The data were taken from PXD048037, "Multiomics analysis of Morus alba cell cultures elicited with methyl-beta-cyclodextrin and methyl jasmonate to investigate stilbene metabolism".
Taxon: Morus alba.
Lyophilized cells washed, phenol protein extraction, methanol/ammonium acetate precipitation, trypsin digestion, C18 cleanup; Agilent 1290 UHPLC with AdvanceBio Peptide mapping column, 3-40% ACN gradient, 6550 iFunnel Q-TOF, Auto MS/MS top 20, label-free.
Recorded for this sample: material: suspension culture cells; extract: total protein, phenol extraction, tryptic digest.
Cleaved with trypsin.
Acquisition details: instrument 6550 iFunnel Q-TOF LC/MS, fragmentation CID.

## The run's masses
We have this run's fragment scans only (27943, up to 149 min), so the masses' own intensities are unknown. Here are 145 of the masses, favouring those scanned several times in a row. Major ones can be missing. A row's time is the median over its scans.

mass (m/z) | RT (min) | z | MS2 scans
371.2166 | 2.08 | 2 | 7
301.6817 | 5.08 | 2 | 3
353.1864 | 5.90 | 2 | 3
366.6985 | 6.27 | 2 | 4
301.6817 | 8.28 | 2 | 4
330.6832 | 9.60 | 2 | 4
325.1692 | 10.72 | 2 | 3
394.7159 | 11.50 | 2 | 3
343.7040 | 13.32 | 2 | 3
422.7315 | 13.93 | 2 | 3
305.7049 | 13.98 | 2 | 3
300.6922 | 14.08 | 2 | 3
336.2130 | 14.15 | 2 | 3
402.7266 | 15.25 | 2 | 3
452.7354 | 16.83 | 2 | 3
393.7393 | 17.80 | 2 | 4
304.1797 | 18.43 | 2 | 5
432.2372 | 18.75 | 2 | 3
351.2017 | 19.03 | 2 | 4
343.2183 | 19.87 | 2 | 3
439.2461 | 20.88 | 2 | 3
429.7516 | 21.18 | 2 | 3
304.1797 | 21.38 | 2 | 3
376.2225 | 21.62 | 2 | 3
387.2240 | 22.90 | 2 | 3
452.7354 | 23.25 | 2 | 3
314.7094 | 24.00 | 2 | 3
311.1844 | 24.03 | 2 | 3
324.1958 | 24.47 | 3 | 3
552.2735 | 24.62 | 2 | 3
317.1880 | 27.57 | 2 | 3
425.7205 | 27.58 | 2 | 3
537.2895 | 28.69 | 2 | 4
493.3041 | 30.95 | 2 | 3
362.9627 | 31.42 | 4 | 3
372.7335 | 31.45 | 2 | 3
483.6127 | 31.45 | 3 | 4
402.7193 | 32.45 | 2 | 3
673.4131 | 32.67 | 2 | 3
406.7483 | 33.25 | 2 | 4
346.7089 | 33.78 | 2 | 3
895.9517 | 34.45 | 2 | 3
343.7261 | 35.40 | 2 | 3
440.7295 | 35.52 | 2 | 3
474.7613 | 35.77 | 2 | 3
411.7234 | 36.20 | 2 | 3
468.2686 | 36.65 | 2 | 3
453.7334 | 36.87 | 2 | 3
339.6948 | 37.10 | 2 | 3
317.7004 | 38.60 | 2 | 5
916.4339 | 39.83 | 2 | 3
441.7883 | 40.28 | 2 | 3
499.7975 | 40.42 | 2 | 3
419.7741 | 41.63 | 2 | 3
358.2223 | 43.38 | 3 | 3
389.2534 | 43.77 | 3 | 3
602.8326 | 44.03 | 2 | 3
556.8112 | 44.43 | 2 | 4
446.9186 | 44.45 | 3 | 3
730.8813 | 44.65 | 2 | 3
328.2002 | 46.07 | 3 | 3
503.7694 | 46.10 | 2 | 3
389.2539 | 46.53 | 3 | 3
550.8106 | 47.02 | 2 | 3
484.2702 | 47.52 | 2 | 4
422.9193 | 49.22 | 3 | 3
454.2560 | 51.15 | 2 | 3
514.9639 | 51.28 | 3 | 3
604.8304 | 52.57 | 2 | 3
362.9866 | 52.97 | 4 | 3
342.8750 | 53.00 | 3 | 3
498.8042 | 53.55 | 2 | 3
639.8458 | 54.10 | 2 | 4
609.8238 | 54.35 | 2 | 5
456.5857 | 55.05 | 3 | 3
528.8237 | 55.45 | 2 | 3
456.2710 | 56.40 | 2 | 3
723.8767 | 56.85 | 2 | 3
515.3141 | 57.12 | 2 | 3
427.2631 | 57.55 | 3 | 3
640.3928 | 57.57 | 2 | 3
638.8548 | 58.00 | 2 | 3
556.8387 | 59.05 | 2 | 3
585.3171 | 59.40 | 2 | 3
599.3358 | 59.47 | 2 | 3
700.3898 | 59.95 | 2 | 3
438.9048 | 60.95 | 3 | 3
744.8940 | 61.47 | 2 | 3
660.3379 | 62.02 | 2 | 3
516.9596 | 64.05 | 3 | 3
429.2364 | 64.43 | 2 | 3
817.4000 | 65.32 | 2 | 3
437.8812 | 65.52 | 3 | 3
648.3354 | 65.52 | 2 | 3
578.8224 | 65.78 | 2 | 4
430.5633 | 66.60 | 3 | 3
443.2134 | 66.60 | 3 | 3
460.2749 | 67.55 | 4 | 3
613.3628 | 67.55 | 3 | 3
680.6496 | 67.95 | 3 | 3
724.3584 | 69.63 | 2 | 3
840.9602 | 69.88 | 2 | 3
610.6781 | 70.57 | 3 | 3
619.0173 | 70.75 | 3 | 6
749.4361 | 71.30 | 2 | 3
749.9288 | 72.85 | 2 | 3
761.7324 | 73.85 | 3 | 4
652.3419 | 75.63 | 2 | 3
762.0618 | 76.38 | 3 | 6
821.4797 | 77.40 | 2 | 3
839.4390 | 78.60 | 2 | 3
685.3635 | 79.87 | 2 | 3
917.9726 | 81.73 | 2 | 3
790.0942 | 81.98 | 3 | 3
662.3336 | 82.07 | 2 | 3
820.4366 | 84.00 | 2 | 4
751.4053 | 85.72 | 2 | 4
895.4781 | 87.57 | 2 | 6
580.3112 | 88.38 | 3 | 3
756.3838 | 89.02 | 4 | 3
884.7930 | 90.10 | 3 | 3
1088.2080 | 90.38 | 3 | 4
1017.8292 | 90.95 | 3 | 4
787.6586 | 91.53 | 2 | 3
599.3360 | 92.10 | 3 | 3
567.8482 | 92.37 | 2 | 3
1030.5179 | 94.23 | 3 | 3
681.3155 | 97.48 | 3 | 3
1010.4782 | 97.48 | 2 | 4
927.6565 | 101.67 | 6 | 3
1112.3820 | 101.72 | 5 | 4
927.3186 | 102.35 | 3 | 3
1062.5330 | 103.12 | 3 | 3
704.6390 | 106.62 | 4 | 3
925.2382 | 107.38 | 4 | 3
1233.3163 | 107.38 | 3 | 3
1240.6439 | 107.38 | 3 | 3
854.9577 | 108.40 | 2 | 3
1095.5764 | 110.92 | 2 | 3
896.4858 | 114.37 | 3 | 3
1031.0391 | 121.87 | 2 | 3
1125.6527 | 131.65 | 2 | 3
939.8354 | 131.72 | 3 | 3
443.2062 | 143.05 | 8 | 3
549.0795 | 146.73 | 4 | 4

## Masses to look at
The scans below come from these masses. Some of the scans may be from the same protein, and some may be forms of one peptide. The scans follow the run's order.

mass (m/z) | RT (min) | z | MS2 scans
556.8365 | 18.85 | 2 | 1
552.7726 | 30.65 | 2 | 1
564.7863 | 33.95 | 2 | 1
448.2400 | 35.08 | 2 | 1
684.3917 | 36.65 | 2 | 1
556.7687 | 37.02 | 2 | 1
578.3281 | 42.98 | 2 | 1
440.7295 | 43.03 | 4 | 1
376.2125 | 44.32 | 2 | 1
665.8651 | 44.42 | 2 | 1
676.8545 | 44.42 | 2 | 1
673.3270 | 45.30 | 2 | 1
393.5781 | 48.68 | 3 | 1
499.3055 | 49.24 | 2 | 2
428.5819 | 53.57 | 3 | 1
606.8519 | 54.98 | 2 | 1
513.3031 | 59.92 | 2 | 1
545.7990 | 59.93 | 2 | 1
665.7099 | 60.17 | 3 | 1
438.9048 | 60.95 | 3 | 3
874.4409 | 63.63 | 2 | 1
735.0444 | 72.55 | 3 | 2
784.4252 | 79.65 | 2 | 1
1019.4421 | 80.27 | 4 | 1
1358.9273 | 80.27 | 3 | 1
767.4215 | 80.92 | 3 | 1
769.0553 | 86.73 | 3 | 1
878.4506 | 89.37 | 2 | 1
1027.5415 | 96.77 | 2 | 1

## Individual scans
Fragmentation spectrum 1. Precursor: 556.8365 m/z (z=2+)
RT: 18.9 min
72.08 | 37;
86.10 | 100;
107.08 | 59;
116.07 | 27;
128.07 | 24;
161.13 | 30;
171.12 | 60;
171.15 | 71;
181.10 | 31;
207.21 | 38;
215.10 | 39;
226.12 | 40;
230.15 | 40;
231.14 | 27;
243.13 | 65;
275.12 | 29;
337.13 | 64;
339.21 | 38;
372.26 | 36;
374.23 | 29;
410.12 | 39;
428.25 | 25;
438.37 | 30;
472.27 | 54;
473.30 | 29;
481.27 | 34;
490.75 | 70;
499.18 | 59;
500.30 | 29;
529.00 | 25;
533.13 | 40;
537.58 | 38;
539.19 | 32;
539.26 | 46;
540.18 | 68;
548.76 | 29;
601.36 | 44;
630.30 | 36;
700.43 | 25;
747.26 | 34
Hits:
  IEAVVQTKPK: 99%
Protein: Probable voltage-gated potassium channel subunit beta (L484_017907, W9R938, Morus notabilis)
Annotation: immonium L/I at 86.10, b2 at 243.13, y5 at 601.36, immonium V at 72.08, y3 at 372.26, y4 at 473.30, y9++ at 500.30, int VVQT at 428.25, y6 at 700.43

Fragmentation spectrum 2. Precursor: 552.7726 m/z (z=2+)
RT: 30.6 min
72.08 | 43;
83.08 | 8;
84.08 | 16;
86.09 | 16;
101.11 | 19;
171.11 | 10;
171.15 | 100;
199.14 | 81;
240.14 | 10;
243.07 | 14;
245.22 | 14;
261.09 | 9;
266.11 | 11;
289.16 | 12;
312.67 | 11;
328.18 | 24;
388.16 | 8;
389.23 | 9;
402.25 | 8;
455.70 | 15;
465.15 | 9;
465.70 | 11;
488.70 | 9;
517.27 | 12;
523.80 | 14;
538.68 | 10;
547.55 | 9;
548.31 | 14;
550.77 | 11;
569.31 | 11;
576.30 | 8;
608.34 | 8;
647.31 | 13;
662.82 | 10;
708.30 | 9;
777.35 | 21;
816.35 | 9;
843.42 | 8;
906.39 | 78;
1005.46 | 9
Hits:
  VVEMEDINR: 99%
Protein: RuvB-like helicase (L484_013017, W9RVL3, Morus notabilis)
Annotation: a2 at 171.15, b2 at 199.14, y7 at 906.39, immonium V at 72.08, b3 at 328.18, y6 at 777.35, immonium L/I at 86.09, y2 at 289.16, y4 at 517.27, y8 at 1005.46, y3 at 402.25

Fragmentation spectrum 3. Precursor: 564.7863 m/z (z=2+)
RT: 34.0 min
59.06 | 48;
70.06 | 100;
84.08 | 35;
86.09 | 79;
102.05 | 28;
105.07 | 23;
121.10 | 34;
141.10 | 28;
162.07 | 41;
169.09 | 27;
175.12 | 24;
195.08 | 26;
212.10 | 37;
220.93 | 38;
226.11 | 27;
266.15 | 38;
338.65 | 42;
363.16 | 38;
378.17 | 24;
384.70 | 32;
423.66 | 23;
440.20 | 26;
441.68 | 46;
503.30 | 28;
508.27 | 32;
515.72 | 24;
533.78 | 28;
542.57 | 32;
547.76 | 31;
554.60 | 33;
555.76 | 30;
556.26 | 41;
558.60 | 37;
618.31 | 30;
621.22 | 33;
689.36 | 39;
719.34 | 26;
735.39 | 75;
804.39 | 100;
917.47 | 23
Hits:
  NPIDADNLTR: 99%
Protein: Mitochondrial import receptor subunit TOM20 (L484_010770, W9SIJ1, Morus notabilis)
Annotation: immonium P at 70.06, y7 at 804.39, immonium L/I at 86.09, y6 at 689.36, b2 at 212.10, y5 at 618.31, y4 at 503.30, y1 at 175.12, y8 at 917.47

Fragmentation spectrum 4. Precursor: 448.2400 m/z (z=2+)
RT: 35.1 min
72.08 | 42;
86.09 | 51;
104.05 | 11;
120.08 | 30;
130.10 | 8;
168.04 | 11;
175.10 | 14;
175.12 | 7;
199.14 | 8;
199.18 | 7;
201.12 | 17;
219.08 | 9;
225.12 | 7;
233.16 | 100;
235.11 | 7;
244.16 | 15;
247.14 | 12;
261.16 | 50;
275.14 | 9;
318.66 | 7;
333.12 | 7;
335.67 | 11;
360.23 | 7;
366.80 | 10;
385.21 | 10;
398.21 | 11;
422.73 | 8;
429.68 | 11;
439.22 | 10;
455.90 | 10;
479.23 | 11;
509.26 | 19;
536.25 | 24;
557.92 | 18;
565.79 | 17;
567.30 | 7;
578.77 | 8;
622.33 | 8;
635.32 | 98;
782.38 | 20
Hits:
  LFVGSMNK: 98%
Protein: Flowering time control protein FCA (L484_004575, W9SGD0, Morus notabilis)
Annotation: a2 at 233.16, b6 at 635.32, immonium L/I at 86.09, b2 at 261.16, immonium V at 72.08, immonium F at 120.08, y5 at 536.25, y7 at 782.38, y4 at 479.23, int SM at 219.08, b3 at 360.23

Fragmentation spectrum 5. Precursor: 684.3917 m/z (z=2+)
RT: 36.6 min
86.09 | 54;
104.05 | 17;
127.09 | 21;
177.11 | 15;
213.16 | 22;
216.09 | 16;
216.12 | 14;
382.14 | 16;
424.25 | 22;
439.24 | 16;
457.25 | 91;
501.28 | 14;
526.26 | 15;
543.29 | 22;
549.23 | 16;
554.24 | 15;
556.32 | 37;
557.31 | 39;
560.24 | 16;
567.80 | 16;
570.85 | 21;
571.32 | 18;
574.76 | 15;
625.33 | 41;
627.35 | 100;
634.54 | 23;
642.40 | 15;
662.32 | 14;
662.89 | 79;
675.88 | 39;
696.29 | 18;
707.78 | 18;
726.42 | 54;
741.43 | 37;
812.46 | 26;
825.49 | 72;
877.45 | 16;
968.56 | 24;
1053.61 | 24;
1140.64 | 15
Hits:
  LNSGK[Carbamyl]VVAVGPGAR: 90%
Protein: Protein groES (L484_010016, W9QG08, Morus notabilis)
Annotation: y7 at 627.35, y5 at 457.25, y9 at 825.49, y8 at 726.42, immonium L/I at 86.09, b6-NH3 at 625.33, p-NH3++ at 675.88, b7 at 741.43, y6 at 556.32, b8 at 812.46, b10 at 968.56, y11 at 1053.61, b5 at 543.29, b5-NH3 at 526.26, y12 at 1140.64

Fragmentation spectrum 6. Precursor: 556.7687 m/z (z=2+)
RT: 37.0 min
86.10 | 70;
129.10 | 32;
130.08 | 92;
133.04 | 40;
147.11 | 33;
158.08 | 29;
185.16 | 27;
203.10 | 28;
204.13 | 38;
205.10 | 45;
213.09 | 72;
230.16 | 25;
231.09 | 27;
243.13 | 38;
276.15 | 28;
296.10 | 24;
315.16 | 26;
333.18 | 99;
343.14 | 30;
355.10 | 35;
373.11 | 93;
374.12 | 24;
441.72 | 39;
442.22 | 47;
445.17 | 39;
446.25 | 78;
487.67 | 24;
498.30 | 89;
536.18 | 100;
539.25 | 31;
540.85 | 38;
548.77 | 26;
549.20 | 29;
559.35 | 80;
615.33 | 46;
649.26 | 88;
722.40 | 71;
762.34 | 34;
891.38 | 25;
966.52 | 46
Hits:
  ETC[Carbamidomethyl]YLLEGK: 99%
Protein: (S)-ureidoglycine aminohydrolase cupin domain-containing protein (L484_025166, W9RZP3, Morus notabilis)
Annotation: b4-H2O at 536.18, y3 at 333.18, b3-H2O at 373.11, y1-NH3 at 130.08, b5-H2O at 649.26, y4 at 446.25, b2-H2O at 213.09, y6 at 722.40, immonium L/I at 86.10, immonium C(cam) at 133.04, y7++ at 441.72, y2 at 204.13, int LE at 243.13, b6-H2O at 762.34, y1 at 147.11, y1-H2O at 129.10, a2 at 203.10, b2 at 231.09, y3-H2O at 315.16, b7-H2O at 891.38

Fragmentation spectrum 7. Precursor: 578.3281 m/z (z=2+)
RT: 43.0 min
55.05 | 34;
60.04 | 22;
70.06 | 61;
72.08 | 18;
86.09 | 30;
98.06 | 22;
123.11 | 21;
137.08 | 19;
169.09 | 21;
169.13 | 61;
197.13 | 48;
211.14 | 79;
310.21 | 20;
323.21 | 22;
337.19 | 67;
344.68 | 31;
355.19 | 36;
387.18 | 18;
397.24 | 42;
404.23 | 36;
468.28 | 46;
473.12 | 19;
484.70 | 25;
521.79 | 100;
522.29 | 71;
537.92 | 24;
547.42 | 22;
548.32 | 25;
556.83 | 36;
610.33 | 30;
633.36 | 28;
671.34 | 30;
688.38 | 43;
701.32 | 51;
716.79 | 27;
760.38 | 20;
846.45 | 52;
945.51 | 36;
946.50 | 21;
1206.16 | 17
Hits:
  IPVSAPPGVYR: 99%
Protein: Neutral ceramidase (L484_023621, W9RS01, Morus notabilis)
Annotation: y10++ at 521.79, b2 at 211.14, immonium P at 70.06, y8 at 846.45, b5 at 468.28, y6 at 688.38, b4 at 397.24, y9 at 945.51, y6++ at 344.68, y6-NH3 at 671.34, immonium L/I at 86.09, immonium S at 60.04, b3 at 310.21, immonium V at 72.08

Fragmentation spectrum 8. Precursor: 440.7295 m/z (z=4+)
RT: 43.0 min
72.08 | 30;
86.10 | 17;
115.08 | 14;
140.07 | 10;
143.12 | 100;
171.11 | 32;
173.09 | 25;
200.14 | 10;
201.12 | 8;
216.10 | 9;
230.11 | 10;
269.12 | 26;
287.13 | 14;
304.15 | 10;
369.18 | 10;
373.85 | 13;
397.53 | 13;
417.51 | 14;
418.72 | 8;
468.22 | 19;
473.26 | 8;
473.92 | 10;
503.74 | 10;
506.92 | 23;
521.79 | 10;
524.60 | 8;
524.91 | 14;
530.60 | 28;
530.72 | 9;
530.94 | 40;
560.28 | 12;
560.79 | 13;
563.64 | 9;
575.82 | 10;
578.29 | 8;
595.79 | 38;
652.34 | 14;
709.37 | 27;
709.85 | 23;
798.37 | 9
Hits:
  AVATNLALAHLHEDER: 90%
Protein: Xanthoxin dehydrogenase (L484_008603, W9RU72, Morus notabilis)
Annotation: a2 at 143.12, y14+++ M+1 at 530.94, y10++ at 595.79, b2 at 171.11, immonium V at 72.08, y14+++ at 530.60, y12++ at 709.37, int AT at 173.09, y13+++ at 506.92, y7++ at 468.22, immonium L/I at 86.10, y2-NH3 at 287.13, y11++ at 652.34, y9+++ at 373.85, y10+++ at 397.53, y9++ at 560.28, y2 at 304.15, y8++ at 503.74, y6 at 798.37, int TN at 216.10, b10-NH3++ at 473.26

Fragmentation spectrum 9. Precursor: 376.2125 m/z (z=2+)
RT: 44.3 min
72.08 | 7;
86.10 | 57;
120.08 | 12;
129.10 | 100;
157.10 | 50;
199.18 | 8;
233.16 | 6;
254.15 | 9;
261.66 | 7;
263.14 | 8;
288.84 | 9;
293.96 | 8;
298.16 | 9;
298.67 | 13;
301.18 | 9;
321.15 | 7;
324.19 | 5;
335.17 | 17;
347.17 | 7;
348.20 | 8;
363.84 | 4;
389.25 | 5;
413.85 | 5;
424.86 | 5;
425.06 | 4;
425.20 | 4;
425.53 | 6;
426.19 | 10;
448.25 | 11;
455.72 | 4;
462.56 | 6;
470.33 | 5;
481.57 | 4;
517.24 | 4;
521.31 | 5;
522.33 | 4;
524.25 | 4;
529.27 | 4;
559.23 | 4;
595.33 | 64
Hits:
  GVFLGMK: 80%
  other: 20%
Protein: Xanthoxin dehydrogenase (L484_008603, W9RU72, Morus notabilis), if the peptide is right
Annotation: a2 at 129.10, y5 at 595.33, immonium L/I at 86.10, b2 at 157.10, y3 at 335.17, immonium F at 120.08, y4 at 448.25, immonium V at 72.08

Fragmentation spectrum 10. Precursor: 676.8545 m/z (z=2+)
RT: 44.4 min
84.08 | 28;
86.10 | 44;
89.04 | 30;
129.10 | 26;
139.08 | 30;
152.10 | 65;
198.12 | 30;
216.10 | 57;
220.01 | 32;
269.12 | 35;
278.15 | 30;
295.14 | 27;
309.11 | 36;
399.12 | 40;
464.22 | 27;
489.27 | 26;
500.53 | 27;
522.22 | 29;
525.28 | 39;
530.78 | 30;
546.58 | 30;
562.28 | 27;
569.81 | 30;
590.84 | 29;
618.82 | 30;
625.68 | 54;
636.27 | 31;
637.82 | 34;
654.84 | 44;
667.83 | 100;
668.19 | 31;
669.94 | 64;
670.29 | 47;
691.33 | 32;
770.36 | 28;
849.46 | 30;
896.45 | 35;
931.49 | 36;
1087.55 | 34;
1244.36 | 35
Hits: unidentified

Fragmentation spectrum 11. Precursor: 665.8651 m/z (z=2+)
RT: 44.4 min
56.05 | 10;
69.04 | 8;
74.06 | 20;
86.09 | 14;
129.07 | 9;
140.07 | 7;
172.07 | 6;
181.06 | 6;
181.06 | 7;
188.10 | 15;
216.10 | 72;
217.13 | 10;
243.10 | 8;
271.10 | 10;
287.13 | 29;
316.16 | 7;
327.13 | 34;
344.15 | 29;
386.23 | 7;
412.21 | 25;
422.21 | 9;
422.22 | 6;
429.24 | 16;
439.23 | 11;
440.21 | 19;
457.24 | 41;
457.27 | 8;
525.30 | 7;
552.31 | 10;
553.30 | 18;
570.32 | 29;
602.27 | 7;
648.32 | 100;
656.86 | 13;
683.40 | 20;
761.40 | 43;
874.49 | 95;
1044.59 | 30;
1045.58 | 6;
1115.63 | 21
Hits:
  TNAGILLPESSTK: 99%
Protein: Protein groES (L484_010016, W9QG08, Morus notabilis)
Annotation: y6 at 648.32, y8 at 874.49, b2 at 216.10, y7 at 761.40, b5 at 457.24, b4-NH3 at 327.13, y10 at 1044.59, b4 at 344.15, b3 at 287.13, b6 at 570.32, y11 at 1115.63, a1 at 74.06, b7 at 683.40, b5-NH3 at 440.21, b6-NH3 at 553.30, a5 at 429.24, immonium L/I at 86.09, p-H2O++ at 656.86, b5-H2O at 439.23, b6-H2O at 552.31, int AG at 129.07, a4 at 316.16, y4 at 422.22

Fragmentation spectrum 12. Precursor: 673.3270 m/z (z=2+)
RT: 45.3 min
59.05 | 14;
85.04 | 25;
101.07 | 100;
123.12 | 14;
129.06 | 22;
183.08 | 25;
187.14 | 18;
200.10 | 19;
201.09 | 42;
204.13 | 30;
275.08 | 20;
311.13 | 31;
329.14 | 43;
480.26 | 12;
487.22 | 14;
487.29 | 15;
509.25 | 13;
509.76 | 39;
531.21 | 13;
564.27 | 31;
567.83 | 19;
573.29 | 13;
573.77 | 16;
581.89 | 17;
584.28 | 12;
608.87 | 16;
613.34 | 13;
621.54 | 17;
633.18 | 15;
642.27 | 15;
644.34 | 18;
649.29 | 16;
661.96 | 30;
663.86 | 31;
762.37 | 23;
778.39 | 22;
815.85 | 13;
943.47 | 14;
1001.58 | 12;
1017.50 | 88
Hits:
  EAQPSAIVDEMR: 90%
Protein: Eukaryotic translation initiation factor 6 (EIF6, W9RQ79, Morus notabilis)
Annotation: immonium Q at 101.07, y9 at 1017.50, b3 at 329.14, b2 at 201.09, b3-H2O at 311.13, y10-H2O++ at 564.27, b2-H2O at 183.08, y6 at 762.37, y5 at 649.29, y9++ at 509.25, y10++ at 573.29

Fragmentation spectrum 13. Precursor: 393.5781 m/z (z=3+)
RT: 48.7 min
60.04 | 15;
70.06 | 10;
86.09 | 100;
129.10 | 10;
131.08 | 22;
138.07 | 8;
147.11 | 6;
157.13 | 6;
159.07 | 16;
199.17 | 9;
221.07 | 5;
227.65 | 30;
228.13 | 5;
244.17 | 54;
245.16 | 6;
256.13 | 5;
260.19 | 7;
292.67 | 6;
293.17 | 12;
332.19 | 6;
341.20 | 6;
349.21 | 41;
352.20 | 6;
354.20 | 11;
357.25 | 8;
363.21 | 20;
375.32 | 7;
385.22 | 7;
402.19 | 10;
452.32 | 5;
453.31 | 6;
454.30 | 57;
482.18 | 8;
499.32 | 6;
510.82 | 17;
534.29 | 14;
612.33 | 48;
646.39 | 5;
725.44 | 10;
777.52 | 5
Hits:
  SADKPLLPLPK: 99%
Protein: beta-glucosidase (L484_009351, W9RE06, Morus notabilis)
Annotation: immonium L/I at 86.09, y4 at 454.30, y2 at 244.17, b6 at 612.33, y4++ at 227.65, a2 at 131.08, b7++ at 363.21, y9++ at 510.82, b2 at 159.07, a1 at 60.04, b7-H2O++ at 354.20, b4 at 402.19, immonium P at 70.06, y3 at 357.25, y8++ at 453.31, y1 at 147.11, y7 at 777.52, int KPLL at 452.32

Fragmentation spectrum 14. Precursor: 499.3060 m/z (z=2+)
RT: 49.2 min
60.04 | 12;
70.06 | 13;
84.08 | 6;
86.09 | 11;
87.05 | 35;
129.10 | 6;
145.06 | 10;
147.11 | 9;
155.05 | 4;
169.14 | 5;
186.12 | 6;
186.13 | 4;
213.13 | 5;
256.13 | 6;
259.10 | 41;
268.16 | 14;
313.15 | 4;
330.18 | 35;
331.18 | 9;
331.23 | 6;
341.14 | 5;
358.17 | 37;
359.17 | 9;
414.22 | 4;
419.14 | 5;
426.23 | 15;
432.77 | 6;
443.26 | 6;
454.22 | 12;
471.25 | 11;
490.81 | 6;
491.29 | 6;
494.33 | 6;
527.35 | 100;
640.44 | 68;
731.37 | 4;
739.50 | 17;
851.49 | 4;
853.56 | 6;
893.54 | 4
Hits:
  SGNVLPVALK: 99%
Protein: Protein groES (L484_010016, W9QG08, Morus notabilis)
Annotation: y5 at 527.35, y6 at 640.44, b3 at 259.10, b4 at 358.17, immonium N at 87.05, a4 at 330.18, y7 at 739.50, int PVA at 268.16, immonium P at 70.06, b5-NH3 at 454.22, a1 at 60.04, b5 at 471.25, immonium L/I at 86.09, b2 at 145.06, y1 at 147.11, y3 at 331.23, y1-H2O at 129.10, immonium K-NH3 at 84.08, y8 at 853.56, b4-NH3 at 341.14, y9-NH3 at 893.54, b9 at 851.49

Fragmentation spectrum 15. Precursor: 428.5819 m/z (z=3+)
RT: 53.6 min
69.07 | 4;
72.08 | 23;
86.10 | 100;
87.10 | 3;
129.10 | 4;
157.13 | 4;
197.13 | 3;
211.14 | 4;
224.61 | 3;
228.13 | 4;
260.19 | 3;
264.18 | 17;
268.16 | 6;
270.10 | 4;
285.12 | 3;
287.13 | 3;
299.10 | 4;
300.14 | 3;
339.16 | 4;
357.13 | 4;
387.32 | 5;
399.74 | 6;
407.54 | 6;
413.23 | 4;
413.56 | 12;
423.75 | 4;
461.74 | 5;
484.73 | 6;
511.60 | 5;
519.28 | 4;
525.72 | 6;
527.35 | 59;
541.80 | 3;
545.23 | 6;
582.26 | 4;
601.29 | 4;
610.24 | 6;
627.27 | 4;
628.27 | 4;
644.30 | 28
Hits:
  DK[Carbamyl]SGNVLPVALK: 25%
  [Carbamyl]-DKSGNVLPVALK: 10%
  other: 65%
These differ only in where the modification sits.
Protein: Protein groES (L484_010016, W9QG08, Morus notabilis), if the peptide is right
Annotation (first sequence): immonium L/I at 86.10, y5 at 527.35, b6 at 644.30, immonium V at 72.08, y5++ at 264.18, b5 at 545.23, y1-H2O at 129.10, b6-NH3 at 627.27, int LP at 211.14, b2 at 287.13, y2 at 260.19, int PV at 197.13

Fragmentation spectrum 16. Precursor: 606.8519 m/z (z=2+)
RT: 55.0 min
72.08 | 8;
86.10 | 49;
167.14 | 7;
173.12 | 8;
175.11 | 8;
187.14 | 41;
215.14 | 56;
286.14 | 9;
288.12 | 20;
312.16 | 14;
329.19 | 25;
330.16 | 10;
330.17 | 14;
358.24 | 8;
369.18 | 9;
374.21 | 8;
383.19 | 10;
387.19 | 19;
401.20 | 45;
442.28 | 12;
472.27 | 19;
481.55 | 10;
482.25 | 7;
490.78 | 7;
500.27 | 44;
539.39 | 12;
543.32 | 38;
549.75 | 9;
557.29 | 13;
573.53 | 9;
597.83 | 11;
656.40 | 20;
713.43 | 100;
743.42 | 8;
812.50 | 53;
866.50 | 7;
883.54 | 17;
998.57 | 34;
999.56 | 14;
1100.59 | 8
Hits:
  LTDAVGLTLGPR: 99%
Protein: RuBisCO large subunit-binding protein subunit alpha (L484_007494, W9SAI5, Morus notabilis)
Annotation: y7 at 713.43, b2 at 215.14, y8 at 812.50, immonium L/I at 86.10, b4 at 401.20, b5 at 500.27, a2 at 187.14, y5 at 543.32, y10 at 998.57, y3 at 329.19, y6 at 656.40, int TDA at 288.12, int TDAV at 387.19, y9 at 883.54, b3 at 330.17, b3-H2O at 312.16, b6 at 557.29, y4 at 442.28, p-H2O++ at 597.83, b4-H2O at 383.19, int DAV at 286.14, b9-H2O at 866.50, b5-H2O at 482.25, y10-H2O++ at 490.78

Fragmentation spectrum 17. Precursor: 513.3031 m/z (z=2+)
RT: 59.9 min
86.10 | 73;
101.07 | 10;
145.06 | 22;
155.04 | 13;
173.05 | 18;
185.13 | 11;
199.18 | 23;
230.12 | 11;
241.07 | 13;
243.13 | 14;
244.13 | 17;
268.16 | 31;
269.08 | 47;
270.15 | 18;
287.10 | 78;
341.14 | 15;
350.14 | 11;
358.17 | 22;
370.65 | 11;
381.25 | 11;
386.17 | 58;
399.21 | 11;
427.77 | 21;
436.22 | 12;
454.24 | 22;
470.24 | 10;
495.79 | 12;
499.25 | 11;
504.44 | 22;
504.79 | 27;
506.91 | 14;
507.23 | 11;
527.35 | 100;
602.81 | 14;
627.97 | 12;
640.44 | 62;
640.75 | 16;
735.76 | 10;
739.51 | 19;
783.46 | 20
Hits:
  [Formyl]-SGNVLPVALK: 25%
  other: 75%
Protein: Protein groES (L484_010016, W9QG08, Morus notabilis), if the peptide is right
Annotation: y5 at 527.35, b3 at 287.10, immonium L/I at 86.10, y6 at 640.44, b4 at 386.17, b3-H2O at 269.08, p-NH3++ at 504.79, a4 at 358.17, a2 at 145.06, y7 at 739.51, b2-H2O at 155.04, int LPVA at 381.25, b5 at 499.25, int AL at 185.13

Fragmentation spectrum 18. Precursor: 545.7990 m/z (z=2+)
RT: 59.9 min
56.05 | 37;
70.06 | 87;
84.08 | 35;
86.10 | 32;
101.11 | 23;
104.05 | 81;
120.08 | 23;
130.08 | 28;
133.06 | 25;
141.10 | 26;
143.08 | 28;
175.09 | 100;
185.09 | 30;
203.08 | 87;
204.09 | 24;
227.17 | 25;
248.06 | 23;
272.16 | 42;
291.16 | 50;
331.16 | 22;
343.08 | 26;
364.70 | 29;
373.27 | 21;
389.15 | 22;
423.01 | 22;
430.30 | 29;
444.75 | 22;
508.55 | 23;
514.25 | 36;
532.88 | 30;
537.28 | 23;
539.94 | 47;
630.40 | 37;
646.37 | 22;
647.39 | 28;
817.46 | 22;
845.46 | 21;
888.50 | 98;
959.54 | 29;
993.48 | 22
Hits:
  MAADTLDLLK: 90%
Protein: ATP phosphoribosyltransferase (L484_018444, W9QK95, Morus notabilis)
Annotation: a2 at 175.09, y8 at 888.50, b2 at 203.08, immonium M at 104.05, immonium L/I at 86.10, y9 at 959.54, y1-NH3 at 130.08, immonium K at 101.11, p-NH3++ at 537.28, y8++ at 444.75, y7 at 817.46, b4 at 389.15, y3 at 373.27

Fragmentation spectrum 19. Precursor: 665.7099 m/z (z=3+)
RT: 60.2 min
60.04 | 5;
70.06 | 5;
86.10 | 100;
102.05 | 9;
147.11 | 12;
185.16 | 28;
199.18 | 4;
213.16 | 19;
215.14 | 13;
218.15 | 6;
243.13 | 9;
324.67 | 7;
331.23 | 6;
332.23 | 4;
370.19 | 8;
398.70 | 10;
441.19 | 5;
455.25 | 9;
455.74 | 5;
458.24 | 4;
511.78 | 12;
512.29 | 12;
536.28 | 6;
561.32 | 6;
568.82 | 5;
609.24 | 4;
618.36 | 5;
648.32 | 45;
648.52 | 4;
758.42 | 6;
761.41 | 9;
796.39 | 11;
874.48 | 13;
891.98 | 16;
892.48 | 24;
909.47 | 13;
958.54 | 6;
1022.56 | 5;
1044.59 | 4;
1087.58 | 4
Hits:
  IVPPSK[Carbamyl]TNAGILLPESSTK: 35%
  other: 65%
Protein: Protein groES (L484_010016, W9QG08, Morus notabilis), if the peptide is right
Annotation: immonium L/I at 86.10, y6 at 648.32, a2 at 185.16, y17++ M+1 at 892.48, b2 at 213.16, y17++ at 891.98, y8 at 874.48, y1 at 147.11, immonium E at 102.05, y7 at 761.41, y6++ at 324.67, b11++ at 561.32, immonium P at 70.06, immonium S at 60.04, y10 at 1044.59

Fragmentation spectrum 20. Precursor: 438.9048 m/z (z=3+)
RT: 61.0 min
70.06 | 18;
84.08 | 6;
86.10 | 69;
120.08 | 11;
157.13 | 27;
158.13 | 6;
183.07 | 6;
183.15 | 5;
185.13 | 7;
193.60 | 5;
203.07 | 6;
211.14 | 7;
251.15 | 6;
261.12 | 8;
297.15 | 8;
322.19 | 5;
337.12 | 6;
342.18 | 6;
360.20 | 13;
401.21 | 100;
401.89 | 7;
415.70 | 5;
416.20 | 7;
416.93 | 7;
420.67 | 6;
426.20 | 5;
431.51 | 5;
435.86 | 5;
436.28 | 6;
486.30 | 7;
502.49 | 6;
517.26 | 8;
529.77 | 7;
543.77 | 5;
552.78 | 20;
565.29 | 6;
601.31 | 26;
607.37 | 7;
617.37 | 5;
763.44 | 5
Hits:
  LPAQADFHLFR: 99%
Protein: Eukaryotic translation initiation factor isoform 4E (L484_003725, W9SS81, Morus notabilis)
Annotation: y10+++ at 401.21, immonium L/I at 86.10, y10++ at 601.31, y9++ at 552.78, immonium P at 70.06, y5++ at 360.20, y8++ at 517.26, b2 at 211.14, y2 at 322.19, a2 at 183.15, y9-H2O++ at 543.77

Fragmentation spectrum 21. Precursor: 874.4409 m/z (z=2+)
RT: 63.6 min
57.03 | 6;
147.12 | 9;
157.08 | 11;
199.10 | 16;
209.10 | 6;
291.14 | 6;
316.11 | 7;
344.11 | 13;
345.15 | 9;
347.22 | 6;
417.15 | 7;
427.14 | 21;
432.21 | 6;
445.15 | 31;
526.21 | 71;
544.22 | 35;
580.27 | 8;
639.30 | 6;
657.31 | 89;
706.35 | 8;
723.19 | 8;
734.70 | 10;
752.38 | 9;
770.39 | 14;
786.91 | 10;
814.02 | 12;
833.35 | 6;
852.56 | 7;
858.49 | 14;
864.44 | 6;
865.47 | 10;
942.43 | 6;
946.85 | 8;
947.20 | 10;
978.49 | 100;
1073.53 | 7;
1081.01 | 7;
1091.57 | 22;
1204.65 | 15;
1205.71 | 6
Hits:
  [Formyl]-EGETVLLPEYGGTQVK: 40%
  other: 60%
Protein: Protein groES (L484_010016, W9QG08, Morus notabilis), if the peptide is right
Annotation: y9 at 978.49, b6 at 657.31, b5-H2O at 526.21, b5 at 544.22, b4 at 445.15, y10 at 1091.57, b4-H2O at 427.14, y11 at 1204.65, b7 at 770.39, b3 at 344.11, y15-H2O++ at 786.91, y1 at 147.12, b7-H2O at 752.38, a3 at 316.11, y8-H2O++ at 432.21, b6-H2O at 639.30

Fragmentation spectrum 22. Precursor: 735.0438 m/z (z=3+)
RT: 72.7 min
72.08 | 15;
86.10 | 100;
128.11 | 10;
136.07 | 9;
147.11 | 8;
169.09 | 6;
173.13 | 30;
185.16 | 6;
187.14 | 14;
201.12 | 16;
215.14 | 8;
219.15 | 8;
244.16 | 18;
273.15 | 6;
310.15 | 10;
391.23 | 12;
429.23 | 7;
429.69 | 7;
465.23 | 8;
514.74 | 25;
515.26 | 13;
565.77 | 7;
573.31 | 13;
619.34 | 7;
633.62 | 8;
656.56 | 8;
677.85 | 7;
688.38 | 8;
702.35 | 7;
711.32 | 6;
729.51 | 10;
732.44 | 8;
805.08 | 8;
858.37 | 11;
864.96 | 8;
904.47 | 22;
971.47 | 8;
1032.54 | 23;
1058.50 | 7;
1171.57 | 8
Hits:
  VTPAGSTESVEIGAGDLVEFPK: 90%
Protein: (S)-ureidoglycine aminohydrolase cupin domain-containing protein (L484_025166, W9RZP3, Morus notabilis)
Annotation: immonium L/I at 86.10, a2 at 173.13, y10 at 1032.54, y8 at 904.47, y2 at 244.16, b2 at 201.12, immonium V at 72.08, y11++ at 573.31, y3 at 391.23, b12 at 1171.57, y5 at 619.34, b11 at 1058.50, int PA at 169.09

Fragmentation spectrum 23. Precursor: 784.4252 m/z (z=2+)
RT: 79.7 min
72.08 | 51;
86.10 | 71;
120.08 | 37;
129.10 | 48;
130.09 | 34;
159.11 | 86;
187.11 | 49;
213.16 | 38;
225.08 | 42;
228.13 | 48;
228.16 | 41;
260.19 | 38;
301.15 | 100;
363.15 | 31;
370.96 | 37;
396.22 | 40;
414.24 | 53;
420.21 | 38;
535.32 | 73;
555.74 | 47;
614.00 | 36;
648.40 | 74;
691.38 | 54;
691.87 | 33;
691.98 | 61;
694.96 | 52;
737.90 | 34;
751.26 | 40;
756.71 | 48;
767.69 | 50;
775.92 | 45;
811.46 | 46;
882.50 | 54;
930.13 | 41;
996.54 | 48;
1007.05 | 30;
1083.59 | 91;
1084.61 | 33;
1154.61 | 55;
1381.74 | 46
Hits:
  SVNLASNAYLQFLK: 99%
Protein: ABC transporter A family member 7 (L484_006120, W9RR94, Morus notabilis)
Annotation: b3 at 301.15, y9 at 1083.59, a2 at 159.11, y5 at 648.40, y4 at 535.32, immonium L/I at 86.10, y10 at 1154.61, y12++ at 691.38, y7 at 882.50, b4 at 414.24, immonium V at 72.08, b2 at 187.11, int NL at 228.13, y8 at 996.54, y12 at 1381.74, y6 at 811.46, p-NH3++ at 775.92, b4-H2O at 396.22, y2 at 260.19, immonium F at 120.08

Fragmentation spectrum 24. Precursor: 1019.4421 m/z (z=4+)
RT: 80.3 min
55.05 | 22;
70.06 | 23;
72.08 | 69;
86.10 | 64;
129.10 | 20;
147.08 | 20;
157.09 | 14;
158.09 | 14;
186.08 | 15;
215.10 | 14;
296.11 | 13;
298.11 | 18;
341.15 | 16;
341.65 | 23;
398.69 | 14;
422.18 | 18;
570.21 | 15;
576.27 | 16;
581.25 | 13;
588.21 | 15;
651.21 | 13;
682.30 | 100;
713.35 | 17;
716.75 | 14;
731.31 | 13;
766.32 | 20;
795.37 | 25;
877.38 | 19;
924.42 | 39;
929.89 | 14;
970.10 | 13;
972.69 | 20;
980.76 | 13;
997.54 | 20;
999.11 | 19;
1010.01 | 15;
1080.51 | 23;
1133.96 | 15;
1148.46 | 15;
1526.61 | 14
Hits:
  LIC[Carbamidomethyl]EDGTEHEFEAPDDC[Carbamidomethyl]YILDSAENAGVELPYSC[Carbamidomethyl]R: 90%
Protein: Ferredoxin (L484_022337, W9QRL1, Morus notabilis)
Annotation: y5 at 682.30, immonium V at 72.08, immonium L/I at 86.10, y7 at 924.42, y6 at 795.37, y9 at 1080.51, y5++ at 341.65, immonium P at 70.06, int GV-CO at 129.10, b13++ at 766.32, y3 at 422.18, y10++ at 576.27, int NA at 186.08, y1-NH3 at 158.09, b16++ at 929.89, int GV at 157.09, b27++ at 1526.61, int PDDC[Carbamidomethyl]Y at 651.21

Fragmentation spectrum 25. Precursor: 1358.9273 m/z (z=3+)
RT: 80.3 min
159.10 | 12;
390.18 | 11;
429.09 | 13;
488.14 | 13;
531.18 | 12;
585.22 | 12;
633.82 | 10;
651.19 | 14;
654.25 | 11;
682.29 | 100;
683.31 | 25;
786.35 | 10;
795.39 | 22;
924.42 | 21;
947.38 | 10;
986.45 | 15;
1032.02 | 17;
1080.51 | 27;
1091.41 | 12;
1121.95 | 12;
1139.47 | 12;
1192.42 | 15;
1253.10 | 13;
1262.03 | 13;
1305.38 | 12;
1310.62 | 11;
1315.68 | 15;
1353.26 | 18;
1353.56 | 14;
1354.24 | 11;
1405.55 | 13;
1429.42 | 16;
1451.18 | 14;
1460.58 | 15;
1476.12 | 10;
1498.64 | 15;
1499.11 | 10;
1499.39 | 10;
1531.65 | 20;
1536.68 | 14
Same neutral mass as scan 24, in a different charge state and at about the same time. Shared peaks include that scan's y5, y6, y7 and y9.
Hits:
  LIC[Carbamidomethyl]EDGTEHEFEAPDDC[Carbamidomethyl]YILDSAENAGVELPYSC[Carbamidomethyl]R: 60%
  other: 40%
Protein: Ferredoxin (L484_022337, W9QRL1, Morus notabilis), if the peptide is right
Annotation: y5 at 682.29, y9 at 1080.51, y6 at 795.39, y7 at 924.42, b13 at 1531.65, p-NH3+++ at 1353.26, b12 at 1460.58, b21++ at 1262.03, b18++ at 1091.41

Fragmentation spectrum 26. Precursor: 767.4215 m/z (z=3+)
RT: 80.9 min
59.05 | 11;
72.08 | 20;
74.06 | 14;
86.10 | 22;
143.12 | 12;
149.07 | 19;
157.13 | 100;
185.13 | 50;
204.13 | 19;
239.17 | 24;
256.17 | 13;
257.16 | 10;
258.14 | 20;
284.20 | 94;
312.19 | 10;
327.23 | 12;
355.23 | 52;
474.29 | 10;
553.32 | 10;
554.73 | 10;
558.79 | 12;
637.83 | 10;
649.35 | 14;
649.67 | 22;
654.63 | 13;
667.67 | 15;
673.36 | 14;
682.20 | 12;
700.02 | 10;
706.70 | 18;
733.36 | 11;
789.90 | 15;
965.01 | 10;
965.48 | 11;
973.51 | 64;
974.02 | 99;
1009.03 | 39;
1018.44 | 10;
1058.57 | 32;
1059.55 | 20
Hits:
  ALVAPASLIAQNAGIEGEVVVEK + a sodium ion in place of a proton (+21.982 Da) (site open): 40%
  other: 60%
Protein: RuBisCO large subunit-binding protein subunit alpha (L484_007494, W9SAI5, Morus notabilis), if the peptide is right
Annotation: a2 at 157.13, y19++ M+1 at 974.02, b3 at 284.20, y19++ at 973.51, b4 at 355.23, b2 at 185.13, y20++ at 1009.03, y21++ at 1058.57, immonium L/I at 86.10, y2-H2O at 258.14, immonium V at 72.08, y19-NH3++ at 965.01, y4 at 474.29

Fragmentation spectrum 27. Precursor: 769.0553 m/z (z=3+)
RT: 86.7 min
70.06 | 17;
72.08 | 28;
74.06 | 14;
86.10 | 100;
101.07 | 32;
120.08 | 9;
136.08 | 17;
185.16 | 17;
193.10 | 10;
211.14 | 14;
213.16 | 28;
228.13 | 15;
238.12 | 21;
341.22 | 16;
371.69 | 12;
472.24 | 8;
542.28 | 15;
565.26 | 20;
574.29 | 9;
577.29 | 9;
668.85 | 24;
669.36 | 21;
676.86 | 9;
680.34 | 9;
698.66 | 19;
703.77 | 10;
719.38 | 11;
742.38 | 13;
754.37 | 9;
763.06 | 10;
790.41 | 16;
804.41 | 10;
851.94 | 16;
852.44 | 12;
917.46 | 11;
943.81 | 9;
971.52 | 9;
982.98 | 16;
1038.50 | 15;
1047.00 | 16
Hits: unidentified

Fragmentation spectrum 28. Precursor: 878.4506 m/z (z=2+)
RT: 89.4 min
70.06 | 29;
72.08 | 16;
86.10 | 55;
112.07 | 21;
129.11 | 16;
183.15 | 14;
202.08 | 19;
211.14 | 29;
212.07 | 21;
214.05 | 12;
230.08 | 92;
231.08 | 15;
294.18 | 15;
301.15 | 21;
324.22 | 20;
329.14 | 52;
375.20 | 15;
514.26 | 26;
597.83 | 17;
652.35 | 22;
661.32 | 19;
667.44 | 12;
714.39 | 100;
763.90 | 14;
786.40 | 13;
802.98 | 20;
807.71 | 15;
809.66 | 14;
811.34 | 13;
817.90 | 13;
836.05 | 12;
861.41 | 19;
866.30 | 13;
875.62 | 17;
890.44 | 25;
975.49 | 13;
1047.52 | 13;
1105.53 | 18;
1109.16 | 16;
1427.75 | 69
Hits:
  DNVPLIDVTQFGYFK: 90%
Protein: Large ribosomal subunit protein uL15/eL18 domain-containing protein (L484_000089, W9RTX6, Morus notabilis)
Annotation: y12++ at 714.39, b2 at 230.08, y12 at 1427.75, immonium L/I at 86.10, b3 at 329.14, int PL at 211.14, immonium P at 70.06, y4 at 514.26, y7 at 890.44, b2-H2O at 212.07, a3 at 301.15, y5 at 661.32, immonium V at 72.08, y2 at 294.18, y13++ at 763.90, int PL-CO at 183.15

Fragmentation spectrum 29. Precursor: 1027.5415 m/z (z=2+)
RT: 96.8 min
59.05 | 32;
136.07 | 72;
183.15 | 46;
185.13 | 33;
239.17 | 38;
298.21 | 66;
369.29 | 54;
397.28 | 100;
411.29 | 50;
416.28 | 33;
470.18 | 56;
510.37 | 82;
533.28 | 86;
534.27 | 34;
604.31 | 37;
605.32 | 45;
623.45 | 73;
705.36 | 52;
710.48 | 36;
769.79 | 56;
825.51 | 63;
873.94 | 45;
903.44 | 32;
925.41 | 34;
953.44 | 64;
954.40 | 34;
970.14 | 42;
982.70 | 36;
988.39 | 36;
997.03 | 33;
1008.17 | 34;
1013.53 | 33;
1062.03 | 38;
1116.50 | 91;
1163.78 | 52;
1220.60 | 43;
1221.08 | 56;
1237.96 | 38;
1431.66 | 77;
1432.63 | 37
Hits:
  LAVLLISDIYGYEAPNFR: 85%
  other: 15%
Protein: Dienelactone hydrolase domain-containing protein (L484_010042, W9RWJ6, Morus notabilis)
Annotation: b4 at 397.28, y9 at 1116.50, y4 at 533.28, b5 at 510.37, y12 at 1431.66, b6 at 623.45, immonium Y at 136.07, y8 at 953.44, b8 at 825.51, a4 at 369.29, y5 at 604.31, b7 at 710.48

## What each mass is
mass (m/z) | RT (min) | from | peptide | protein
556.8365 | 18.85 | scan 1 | IEAVVQTKPK | Probable voltage-gated potassium channel subunit beta (W9R938)
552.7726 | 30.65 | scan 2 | VVEMEDINR | RuvB-like helicase (W9RVL3)
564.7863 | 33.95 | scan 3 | NPIDADNLTR | Mitochondrial import receptor subunit TOM20 (W9SIJ1)
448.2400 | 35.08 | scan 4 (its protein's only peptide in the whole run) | LFVGSMNK | Flowering time control protein FCA (W9SGD0) (rests on one peptide)
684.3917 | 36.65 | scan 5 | LNSGK[Carbamyl]VVAVGPGAR | Protein groES (W9QG08)
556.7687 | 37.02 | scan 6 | ETC[Carbamidomethyl]YLLEGK | (S)-ureidoglycine aminohydrolase cupin domain-containing protein (W9RZP3)
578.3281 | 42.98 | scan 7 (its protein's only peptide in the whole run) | IPVSAPPGVYR | Neutral ceramidase (W9RS01) (rests on one peptide)
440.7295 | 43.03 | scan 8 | AVATNLALAHLHEDER | Xanthoxin dehydrogenase (W9RU72)
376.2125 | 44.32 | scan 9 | GVFLGMK (uncertain) | Xanthoxin dehydrogenase (W9RU72), if the peptide is right
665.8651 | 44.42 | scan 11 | TNAGILLPESSTK | Protein groES (W9QG08)
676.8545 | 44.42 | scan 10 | not assigned | -
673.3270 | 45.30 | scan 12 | EAQPSAIVDEMR | EIF6
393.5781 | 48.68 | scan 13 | SADKPLLPLPK | beta-glucosidase (W9RE06)
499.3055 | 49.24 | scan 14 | SGNVLPVALK | Protein groES (W9QG08)
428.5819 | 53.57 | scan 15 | DK[Carbamyl]SGNVLPVALK (only a guess) | Protein groES (W9QG08), if the peptide is right
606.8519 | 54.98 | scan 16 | LTDAVGLTLGPR | RuBisCO large subunit-binding protein subunit alpha (W9SAI5)
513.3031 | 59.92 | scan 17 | [Formyl]-SGNVLPVALK (only a guess) | Protein groES (W9QG08), if the peptide is right
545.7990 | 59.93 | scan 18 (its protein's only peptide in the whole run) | MAADTLDLLK | ATP phosphoribosyltransferase (W9QK95) (rests on one peptide)
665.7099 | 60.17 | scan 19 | IVPPSK[Carbamyl]TNAGILLPESSTK (only a guess) | Protein groES (W9QG08), if the peptide is right
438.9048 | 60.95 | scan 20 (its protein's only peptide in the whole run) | LPAQADFHLFR | Eukaryotic translation initiation factor isoform 4E (W9SS81) (rests on one peptide)
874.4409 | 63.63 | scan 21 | [Formyl]-EGETVLLPEYGGTQVK (only a guess) | Protein groES (W9QG08), if the peptide is right
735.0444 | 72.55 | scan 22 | VTPAGSTESVEIGAGDLVEFPK | (S)-ureidoglycine aminohydrolase cupin domain-containing protein (W9RZP3)
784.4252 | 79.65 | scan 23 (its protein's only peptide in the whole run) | SVNLASNAYLQFLK | ABC transporter A family member 7 (W9RR94) (rests on one peptide)
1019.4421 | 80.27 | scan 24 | LIC[Carbamidomethyl]EDGTEHEFEAPDDC[Carbamidomethyl]YILDSAENAGVELPYSC[Carbamidomethyl]R | Ferredoxin (W9QRL1)
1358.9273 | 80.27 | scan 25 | LIC[Carbamidomethyl]EDGTEHEFEAPDDC[Carbamidomethyl]YILDSAENAGVELPYSC[Carbamidomethyl]R (uncertain) | Ferredoxin (W9QRL1), if the peptide is right
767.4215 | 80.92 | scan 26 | ALVAPASLIAQNAGIEGEVVVEK with a sodium ion in place of a proton (+21.982 Da); the site is not settled (only a guess) | RuBisCO large subunit-binding protein subunit alpha (W9SAI5), if the peptide is right
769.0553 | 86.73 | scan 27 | not assigned | -
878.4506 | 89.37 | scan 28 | DNVPLIDVTQFGYFK | Large ribosomal subunit protein uL15/eL18 domain-containing protein (W9RTX6)
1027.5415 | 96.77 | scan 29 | LAVLLISDIYGYEAPNFR | Dienelactone hydrolase domain-containing protein (W9RWJ6)

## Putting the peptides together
- Scans 5, 11 and 14: 3 peptides of Protein groES (L484_010016, W9QG08, Morus notabilis). These scans cover residues 24-50 and 53-62 of its 98 residues. Scans 15, 17, 19 and 21 may belong here too.
- Scans 6 and 22: 2 peptides of (S)-ureidoglycine aminohydrolase cupin domain-containing protein (L484_025166, W9RZP3, Morus notabilis). These scans cover residues 89-97 and 100-121 of its 140 residues.